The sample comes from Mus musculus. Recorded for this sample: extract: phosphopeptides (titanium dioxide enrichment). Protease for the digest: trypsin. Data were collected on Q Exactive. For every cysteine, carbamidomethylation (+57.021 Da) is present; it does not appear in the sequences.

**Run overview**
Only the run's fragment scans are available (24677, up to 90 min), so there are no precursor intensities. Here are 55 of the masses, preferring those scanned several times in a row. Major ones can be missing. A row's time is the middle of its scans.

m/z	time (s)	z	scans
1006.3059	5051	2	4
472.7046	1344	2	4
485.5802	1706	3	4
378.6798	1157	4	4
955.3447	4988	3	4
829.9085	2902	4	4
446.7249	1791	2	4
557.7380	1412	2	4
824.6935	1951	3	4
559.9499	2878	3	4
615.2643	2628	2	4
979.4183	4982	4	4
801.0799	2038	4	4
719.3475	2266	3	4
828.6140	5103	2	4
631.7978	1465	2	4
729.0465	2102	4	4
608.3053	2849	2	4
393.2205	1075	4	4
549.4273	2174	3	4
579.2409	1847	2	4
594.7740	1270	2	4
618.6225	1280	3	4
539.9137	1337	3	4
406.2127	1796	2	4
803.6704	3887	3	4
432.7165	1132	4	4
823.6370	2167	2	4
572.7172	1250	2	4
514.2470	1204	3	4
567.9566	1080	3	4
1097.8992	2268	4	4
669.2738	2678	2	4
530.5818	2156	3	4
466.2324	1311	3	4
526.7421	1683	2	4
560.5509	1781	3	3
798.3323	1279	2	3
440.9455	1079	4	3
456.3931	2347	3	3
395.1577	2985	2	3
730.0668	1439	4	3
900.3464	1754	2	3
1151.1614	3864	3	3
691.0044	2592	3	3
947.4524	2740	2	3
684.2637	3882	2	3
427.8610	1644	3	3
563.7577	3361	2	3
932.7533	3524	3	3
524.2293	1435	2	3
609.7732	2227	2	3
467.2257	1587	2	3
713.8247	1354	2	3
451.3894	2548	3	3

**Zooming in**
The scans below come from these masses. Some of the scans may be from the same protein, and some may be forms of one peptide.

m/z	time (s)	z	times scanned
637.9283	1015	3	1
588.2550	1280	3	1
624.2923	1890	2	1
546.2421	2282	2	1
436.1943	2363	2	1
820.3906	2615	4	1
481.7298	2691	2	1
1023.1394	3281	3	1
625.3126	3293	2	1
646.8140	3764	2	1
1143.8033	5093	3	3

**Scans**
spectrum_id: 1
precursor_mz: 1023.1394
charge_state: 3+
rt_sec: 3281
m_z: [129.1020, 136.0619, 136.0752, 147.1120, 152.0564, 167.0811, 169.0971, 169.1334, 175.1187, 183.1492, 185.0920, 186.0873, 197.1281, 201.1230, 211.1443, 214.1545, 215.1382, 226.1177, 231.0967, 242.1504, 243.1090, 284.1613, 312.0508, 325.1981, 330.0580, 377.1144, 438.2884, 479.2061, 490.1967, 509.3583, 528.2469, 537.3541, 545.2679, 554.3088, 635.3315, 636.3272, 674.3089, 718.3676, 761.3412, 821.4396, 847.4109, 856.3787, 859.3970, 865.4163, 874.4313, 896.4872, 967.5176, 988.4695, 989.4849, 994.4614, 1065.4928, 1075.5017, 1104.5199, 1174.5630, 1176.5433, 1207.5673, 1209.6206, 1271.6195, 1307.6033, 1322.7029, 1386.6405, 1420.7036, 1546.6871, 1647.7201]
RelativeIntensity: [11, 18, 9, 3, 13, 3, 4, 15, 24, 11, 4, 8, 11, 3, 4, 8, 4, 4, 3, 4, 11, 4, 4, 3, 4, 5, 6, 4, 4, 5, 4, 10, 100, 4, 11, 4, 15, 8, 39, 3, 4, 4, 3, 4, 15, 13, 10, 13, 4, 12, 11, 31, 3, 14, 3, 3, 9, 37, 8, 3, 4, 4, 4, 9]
Putative peptide: RVS[Phospho]LVTEEAGGQITCDPVSNLSEPSADR
ID confidence: 99%
From: BLOC-2 complex member HPS5 (Hps5, P59438)
Assigned peaks:
- y1, 175.1187
- y5, 545.2679
- y6, 674.3089
- y7, 761.3412
- y8, 874.4313
- y9, 988.4695
- y10, 1075.5017
- y11, 1174.5630
- y12, 1271.6195
- y12^2, 636.3272
- y13, 1386.6405
- y14, 1546.6871
- y15, 1647.7201
- b5, 635.3315
- b7, 865.4163
- b8, 994.4614
- b9, 1065.4928
- b12, 1307.6033
- b13, 1420.7036
- y5-17, 528.2469
- b3-98, 325.1981
- b4-98, 438.2884
- b5-98, 537.3541
- b6-18, 718.3676
- b7-18, 847.4109
- b8-98, 896.4872
- b9-98, 967.5176
- b10-18, 1104.5199
- b12-98, 1209.6206
- b13-98, 1322.7029
- internal-PS-18, 167.0811
- internal-PV-28, 169.1334
- internal-PS, 185.0920
- internal-GQ, 186.0873
- internal-PV, 197.1281
- internal-VT, 201.1230
- internal-QI-28, 214.1545
- internal-IT, 215.1382
- internal-TE, 231.0967
- internal-QI, 242.1504
- internal-GGQ, 243.1090
- internal-PVS, 284.1613
- internal-TCD, 377.1144
- internal-ITCD, 490.1967

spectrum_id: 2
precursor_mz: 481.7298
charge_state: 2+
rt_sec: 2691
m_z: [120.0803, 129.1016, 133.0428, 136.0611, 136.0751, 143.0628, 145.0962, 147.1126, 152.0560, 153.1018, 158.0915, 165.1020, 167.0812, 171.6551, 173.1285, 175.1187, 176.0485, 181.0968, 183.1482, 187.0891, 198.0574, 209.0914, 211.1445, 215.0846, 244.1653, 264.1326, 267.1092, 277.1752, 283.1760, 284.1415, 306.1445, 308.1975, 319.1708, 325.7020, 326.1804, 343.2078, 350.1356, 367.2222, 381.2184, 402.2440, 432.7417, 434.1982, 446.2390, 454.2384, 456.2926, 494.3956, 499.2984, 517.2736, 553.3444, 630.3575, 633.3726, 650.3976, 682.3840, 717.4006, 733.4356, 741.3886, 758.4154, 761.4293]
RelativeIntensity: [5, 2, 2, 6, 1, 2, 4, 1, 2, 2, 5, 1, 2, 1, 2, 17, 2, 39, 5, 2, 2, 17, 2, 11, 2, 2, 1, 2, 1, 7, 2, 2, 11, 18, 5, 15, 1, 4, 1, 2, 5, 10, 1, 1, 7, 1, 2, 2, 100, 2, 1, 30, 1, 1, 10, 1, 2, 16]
Putative peptide: MT[Phospho]PPLPAR
ID confidence: 99%
From: Glial fibrillary acidic protein (Gfap, P03995)
Assigned peaks:
- y1, 175.1187
- y3, 343.2078
- y4, 456.2926
- y5, 553.3444
- y5^2, 277.1752
- y6, 650.3976
- y6^2, 325.7020
- y1-17, 158.0915
- y3-17, 326.1804
- y6-17, 633.3726
- y7-98, 733.4356
- y7-98^2, 367.2222
- b2-98, 215.0846
- parent-98^2, 432.7417
- internal-PL-28, 183.1482
- internal-PL, 211.1445
- internal-PPL, 308.1975

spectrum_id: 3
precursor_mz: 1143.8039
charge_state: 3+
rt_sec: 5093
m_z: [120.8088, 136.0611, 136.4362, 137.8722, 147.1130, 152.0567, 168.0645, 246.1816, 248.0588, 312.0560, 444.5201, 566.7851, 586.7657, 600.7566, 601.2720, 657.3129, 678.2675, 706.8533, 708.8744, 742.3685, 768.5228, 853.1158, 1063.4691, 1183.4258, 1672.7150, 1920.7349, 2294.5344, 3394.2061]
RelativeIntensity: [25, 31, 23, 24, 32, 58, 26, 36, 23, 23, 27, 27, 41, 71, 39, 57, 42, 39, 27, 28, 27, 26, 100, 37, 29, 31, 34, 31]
Putative peptide: no reliable match

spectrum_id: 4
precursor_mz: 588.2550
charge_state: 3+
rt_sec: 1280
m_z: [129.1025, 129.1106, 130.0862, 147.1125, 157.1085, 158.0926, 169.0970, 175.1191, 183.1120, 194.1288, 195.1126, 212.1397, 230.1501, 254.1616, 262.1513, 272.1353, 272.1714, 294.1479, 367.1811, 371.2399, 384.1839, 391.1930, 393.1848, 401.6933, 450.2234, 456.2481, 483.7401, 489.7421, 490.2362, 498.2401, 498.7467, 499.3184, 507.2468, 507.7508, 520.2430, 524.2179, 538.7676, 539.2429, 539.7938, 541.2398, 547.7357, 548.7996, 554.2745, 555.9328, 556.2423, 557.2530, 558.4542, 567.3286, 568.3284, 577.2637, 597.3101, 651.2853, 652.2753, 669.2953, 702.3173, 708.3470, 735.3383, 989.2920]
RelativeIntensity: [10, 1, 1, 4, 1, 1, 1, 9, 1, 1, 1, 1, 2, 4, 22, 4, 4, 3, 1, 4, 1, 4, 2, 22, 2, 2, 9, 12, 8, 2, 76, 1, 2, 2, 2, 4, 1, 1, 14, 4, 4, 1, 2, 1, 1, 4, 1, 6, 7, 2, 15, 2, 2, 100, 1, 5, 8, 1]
Putative peptide: AGPGDRDPPS[Phospho]RGEESR
ID confidence: 99%
From: FMR1 autosomal homolog 2 (Fxr2, A0A991EKZ2)
Assigned peaks:
- y1, 175.1191
- y2, 262.1513
- y3, 391.1930
- y4, 520.2430
- y5, 577.2637
- y6^2, 367.1811
- y9^2, 547.7357
- b6, 554.2745
- b7, 669.2953
- y1-18, 157.1085
- y1-17, 158.0926
- y7-98^2, 401.6933
- y8-98^2, 450.2234
- y9-98^2, 498.7467
- b7-18, 651.2853
- b7-17, 652.2753
- b14-98^2, 702.3173
- internal-PP, 195.1126
- internal-DR, 272.1353
- internal-PGDRD, 541.2398

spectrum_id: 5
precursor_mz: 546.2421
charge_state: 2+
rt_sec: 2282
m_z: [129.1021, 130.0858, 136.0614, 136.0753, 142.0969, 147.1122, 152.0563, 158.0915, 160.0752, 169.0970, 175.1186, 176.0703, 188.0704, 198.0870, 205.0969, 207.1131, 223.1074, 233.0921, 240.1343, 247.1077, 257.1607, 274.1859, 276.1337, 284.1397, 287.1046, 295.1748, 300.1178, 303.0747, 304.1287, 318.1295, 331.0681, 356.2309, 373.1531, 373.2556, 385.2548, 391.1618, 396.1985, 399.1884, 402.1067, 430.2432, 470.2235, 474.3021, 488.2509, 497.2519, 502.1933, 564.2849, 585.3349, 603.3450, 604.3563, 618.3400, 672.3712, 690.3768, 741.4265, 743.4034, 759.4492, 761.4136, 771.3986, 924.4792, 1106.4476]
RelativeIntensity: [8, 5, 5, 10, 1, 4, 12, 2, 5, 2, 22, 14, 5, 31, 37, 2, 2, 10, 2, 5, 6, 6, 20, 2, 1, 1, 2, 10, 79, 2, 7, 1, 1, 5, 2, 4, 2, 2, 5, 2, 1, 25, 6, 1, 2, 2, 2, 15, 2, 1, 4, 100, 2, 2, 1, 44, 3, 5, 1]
Putative peptide: S[Phospho]YASETVVR
ID confidence: 99%
From: Glial fibrillary acidic protein (Gfap, P03995)
Assigned peaks:
- y1, 175.1186
- y2, 274.1859
- y3, 373.2556
- y4, 474.3021
- y5, 603.3450
- y6, 690.3768
- y7, 761.4136
- y8, 924.4792
- b2, 331.0681
- b3, 402.1067
- y1-17, 158.0915
- y2-17, 257.1607
- y3-17, 356.2309
- y5-18, 585.3349
- y6-18, 672.3712
- y7-18, 743.4034
- b2-98, 233.0921
- b3-98, 304.1287
- b4-98, 391.1618
- a2, 303.0747
- parent-98^2, 497.2519
- internal-SET-18, 300.1178
- internal-SET, 318.1295
- Imm-Y, 136.0753

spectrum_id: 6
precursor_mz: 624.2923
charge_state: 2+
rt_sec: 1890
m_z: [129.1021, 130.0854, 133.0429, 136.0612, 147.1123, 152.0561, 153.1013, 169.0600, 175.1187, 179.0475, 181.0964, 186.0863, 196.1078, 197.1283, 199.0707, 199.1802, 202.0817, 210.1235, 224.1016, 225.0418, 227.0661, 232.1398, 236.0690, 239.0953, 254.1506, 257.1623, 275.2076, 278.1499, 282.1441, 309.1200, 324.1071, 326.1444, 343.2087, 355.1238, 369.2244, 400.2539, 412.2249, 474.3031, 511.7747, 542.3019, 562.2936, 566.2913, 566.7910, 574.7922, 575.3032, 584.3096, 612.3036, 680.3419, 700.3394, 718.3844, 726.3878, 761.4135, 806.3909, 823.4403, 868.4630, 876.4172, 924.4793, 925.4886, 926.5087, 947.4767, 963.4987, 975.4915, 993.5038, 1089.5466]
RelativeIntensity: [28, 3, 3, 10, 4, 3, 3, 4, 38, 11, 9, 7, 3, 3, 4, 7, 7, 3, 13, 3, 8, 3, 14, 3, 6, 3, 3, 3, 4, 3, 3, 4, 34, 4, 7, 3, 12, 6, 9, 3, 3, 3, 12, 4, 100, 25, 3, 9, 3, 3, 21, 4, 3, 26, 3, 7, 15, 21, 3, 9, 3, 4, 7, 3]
Compared with scan 5, this peptide measures about 156.10 Da heavier. Shared peaks include that scan's y1, y4, y7 and y8.
Putative peptide: RS[Phospho]YASETVVR
ID confidence: 99%
From: Glial fibrillary acidic protein (Gfap, P03995)
Assigned peaks:
- y1, 175.1187
- y4, 474.3031
- y7, 761.4135
- y8, 924.4793
- b2, 324.1071
- y2-17, 257.1623
- y9-98, 993.5038
- b8-98, 876.4172
- b9-98, 975.4915
- parent-98^2, 575.3032

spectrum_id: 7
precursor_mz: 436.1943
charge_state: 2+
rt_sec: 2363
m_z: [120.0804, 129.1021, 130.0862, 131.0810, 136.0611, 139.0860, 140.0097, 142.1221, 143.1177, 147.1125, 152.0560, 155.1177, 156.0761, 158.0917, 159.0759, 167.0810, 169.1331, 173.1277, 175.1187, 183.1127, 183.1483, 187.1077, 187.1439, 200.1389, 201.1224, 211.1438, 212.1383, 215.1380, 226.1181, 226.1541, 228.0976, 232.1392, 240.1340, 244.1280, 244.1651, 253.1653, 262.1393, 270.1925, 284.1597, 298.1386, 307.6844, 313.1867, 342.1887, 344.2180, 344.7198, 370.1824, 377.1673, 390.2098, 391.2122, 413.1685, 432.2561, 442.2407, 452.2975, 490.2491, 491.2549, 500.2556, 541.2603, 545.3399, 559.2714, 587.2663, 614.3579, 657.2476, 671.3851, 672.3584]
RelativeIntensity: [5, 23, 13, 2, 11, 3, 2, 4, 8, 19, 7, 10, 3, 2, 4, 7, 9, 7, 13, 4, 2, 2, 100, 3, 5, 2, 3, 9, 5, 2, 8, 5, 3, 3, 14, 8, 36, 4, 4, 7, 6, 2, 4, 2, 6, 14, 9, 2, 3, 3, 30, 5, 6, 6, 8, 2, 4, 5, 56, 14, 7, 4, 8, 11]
Putative peptide: TLS[Phospho]LDDK
ID confidence: 99%
From: Phosphatidylinositol polyphosphate 5-phosphatase type IV (Inpp5e, Q9JII1)
Assigned peaks:
- y1, 147.1125
- y2, 262.1393
- y3, 377.1673
- y4, 490.2491
- y5, 657.2476
- b2, 215.1380
- y1-18, 129.1021
- y1-17, 130.0862
- y2-18, 244.1280
- y5-98, 559.2714
- y6-98, 672.3584
- b3-98, 284.1597
- a2, 187.1439

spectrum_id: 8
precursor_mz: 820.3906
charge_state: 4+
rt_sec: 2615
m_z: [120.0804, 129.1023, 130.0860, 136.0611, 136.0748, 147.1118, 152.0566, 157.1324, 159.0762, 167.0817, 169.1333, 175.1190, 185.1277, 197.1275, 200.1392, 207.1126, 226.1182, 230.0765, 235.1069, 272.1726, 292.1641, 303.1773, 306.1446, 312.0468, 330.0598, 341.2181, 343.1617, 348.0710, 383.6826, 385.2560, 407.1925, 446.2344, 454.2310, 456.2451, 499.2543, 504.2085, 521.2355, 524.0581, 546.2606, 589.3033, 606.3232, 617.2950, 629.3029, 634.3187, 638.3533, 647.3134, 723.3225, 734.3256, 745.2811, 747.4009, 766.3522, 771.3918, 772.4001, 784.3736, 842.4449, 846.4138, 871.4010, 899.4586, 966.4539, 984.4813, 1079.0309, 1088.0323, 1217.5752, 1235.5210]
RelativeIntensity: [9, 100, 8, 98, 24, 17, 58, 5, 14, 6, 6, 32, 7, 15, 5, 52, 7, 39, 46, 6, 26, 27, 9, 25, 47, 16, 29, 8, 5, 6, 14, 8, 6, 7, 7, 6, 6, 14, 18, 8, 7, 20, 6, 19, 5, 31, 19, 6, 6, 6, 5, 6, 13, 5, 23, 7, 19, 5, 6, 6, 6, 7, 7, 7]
Putative peptide: YKDNIIATSPVDSNHQQATLLSHTSSS[Phospho]QR
ID confidence: 50%
Other candidates: YKDNIIATSPVDSNHQQATLLSHTSS[Phospho]SQR (20%); YKDNIIATSPVDSNHQQATLLSHTS[Phospho]SSQR (15%)
Localization is not certain.
From: Astrotactin-1 (Astn1, Q61137)
Assigned peaks, taking the likeliest candidate:
- y1, 175.1190
- y2, 303.1773
- y6, 745.2811
- b2, 292.1641
- b3, 407.1925
- b4, 521.2355
- b5, 634.3187
- b6, 747.4009
- y5-98, 546.2606
- y6-98, 647.3134
- y7-98, 784.3736
- y8-98, 871.4010
- y9-98, 984.4813
- y20-98^2, 1088.0323
- b4-17, 504.2085
- b5-17, 617.2950
- a5, 606.3232
- internal-NII, 341.2181
- internal-DNI, 343.1617
- internal-DNII, 456.2451
- Imm-Y, 136.0748

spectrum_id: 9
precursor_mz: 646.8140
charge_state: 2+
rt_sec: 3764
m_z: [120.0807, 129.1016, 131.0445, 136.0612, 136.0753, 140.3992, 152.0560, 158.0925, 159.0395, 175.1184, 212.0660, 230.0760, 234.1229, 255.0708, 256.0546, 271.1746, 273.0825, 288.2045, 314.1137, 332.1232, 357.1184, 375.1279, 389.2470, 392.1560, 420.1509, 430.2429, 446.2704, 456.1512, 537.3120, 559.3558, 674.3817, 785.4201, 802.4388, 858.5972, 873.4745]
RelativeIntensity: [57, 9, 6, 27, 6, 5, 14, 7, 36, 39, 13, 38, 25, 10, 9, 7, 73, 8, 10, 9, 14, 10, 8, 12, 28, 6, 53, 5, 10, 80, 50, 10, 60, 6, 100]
Putative peptide: [Carbamyl]-DNFAQDLGTLR
ID confidence: 90%
From: Glial fibrillary acidic protein (Gfap, P03995)
Assigned peaks:
- y1, 175.1184
- y2, 288.2045
- y3, 389.2470
- y4, 446.2704
- y5, 559.3558
- y6, 674.3817
- y7, 802.4388
- y8, 873.4745
- b1, 159.0395
- b2, 273.0825
- b3, 420.1509
- y1-17, 158.0925
- y2-17, 271.1746
- y7-17, 785.4201
- b2-18, 255.0708
- b2-17, 256.0546
- a1, 131.0445
- a3, 392.1560
- Imm-F, 120.0807

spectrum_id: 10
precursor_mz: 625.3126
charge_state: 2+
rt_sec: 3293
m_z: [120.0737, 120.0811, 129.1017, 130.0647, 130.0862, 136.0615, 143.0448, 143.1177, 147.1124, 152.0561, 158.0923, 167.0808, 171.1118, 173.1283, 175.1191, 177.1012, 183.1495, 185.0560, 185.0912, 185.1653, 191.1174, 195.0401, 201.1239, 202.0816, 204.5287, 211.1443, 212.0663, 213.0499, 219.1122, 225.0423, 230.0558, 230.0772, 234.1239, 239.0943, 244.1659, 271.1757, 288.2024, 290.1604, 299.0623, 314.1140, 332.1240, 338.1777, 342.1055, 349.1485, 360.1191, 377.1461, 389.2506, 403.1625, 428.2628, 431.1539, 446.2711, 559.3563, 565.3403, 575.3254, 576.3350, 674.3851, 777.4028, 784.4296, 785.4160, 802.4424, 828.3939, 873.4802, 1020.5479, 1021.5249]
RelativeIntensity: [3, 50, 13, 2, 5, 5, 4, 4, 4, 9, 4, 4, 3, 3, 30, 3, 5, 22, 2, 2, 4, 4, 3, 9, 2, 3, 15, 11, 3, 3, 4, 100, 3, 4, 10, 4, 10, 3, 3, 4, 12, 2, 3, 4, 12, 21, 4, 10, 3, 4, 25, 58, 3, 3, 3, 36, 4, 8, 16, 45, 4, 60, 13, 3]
Compared with scan 9, this peptide measures about 43.00 Da lighter. The peaks in common include that scan's y1, y2, y3, y4, y5, y6, y7 and y8. Shifted by that mass: that scan's b2 to 230.0772, b3 to 377.1461.
Putative peptide: DNFAQDLGTLR
ID confidence: 99%
From: Glial fibrillary acidic protein (Gfap, P03995)
Assigned peaks:
- y1, 175.1191
- y2, 288.2024
- y3, 389.2506
- y4, 446.2711
- y5, 559.3563
- y6, 674.3851
- y7, 802.4424
- y8, 873.4802
- y9, 1020.5479
- b2, 230.0772
- b3, 377.1461
- y1-17, 158.0923
- y2-17, 271.1757
- y4-18, 428.2628
- y7-18, 784.4296
- y7-17, 785.4160
- b2-18, 212.0663
- b2-17, 213.0499
- b3-17, 360.1191
- b4-17, 431.1539
- a2, 202.0816
- a3, 349.1485
- internal-LG-28, 143.1177
- internal-LG, 171.1118
- internal-FA-28, 191.1174
- internal-FA, 219.1122
- Imm-F, 120.0811

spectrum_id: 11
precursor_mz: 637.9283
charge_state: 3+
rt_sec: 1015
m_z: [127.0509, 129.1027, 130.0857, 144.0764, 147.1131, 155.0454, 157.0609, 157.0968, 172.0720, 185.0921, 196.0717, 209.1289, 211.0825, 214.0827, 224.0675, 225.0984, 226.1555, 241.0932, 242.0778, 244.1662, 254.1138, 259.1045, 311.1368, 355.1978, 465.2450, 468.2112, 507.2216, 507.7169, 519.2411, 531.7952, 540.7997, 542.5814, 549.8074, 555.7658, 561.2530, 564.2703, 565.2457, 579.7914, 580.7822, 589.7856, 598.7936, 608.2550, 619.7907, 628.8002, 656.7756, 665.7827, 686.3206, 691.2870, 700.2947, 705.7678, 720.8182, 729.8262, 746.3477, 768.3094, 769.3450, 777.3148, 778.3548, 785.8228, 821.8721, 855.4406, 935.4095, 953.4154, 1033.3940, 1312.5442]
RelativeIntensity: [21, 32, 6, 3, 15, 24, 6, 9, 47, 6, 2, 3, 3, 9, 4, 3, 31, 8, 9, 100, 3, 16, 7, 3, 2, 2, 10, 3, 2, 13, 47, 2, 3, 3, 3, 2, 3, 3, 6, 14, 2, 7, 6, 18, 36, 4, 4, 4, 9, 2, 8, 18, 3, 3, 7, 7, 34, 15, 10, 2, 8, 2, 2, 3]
Putative peptide: GNSPSDES[Phospho]EERERDPK
ID confidence: 99%
From: Astrotactin-1 (Astn1, Q61137)
Assigned peaks:
- y1, 147.1131
- y2, 244.1662
- y7^2, 465.2450
- b2, 172.0720
- b3, 259.1045
- y1-18, 129.1027
- y1-17, 130.0857
- y2-18, 226.1555
- y10-98^2, 628.8002
- y12-98^2, 729.8262
- y13-98^2, 778.3548
- y14-98^2, 821.8721
- b2-17, 155.0454
- b3-18, 241.0932
- b3-17, 242.0778
- b14-98^2, 785.8228
- a2, 144.0764
- internal-SP-28, 157.0968
- internal-SP, 185.0921

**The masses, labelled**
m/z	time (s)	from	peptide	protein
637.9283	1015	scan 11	GNSPSDES[Phospho]EERERDPK	Astn1
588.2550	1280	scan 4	AGPGDRDPPS[Phospho]RGEESR	Fxr2
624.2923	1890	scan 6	RS[Phospho]YASETVVR	Gfap
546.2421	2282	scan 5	S[Phospho]YASETVVR	Gfap
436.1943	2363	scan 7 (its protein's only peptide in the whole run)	TLS[Phospho]LDDK	Inpp5e (rests on one peptide)
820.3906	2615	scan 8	YKDNIIATSPVDSNHQQATLLSHTSSS[Phospho]QR (site uncertain)	Astn1
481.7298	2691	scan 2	MT[Phospho]PPLPAR	Gfap
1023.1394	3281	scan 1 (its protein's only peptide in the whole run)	RVS[Phospho]LVTEEAGGQITCDPVSNLSEPSADR	Hps5 (rests on one peptide)
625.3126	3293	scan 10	DNFAQDLGTLR	Gfap
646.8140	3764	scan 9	[Carbamyl]-DNFAQDLGTLR	Gfap
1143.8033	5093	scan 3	no label	-

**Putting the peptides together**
- Scans 2, 5, 6, 9 and 10: 4 peptides of Glial fibrillary acidic protein (Gfap, P03995). These scans cover residues 11-20, 39-46 and 139-149 of its 430 residues.
- Scans 8 and 11: 2 peptides of Astrotactin-1 (Astn1, Q61137). These scans cover residues 301-329 and 899-914 of its 1302 residues.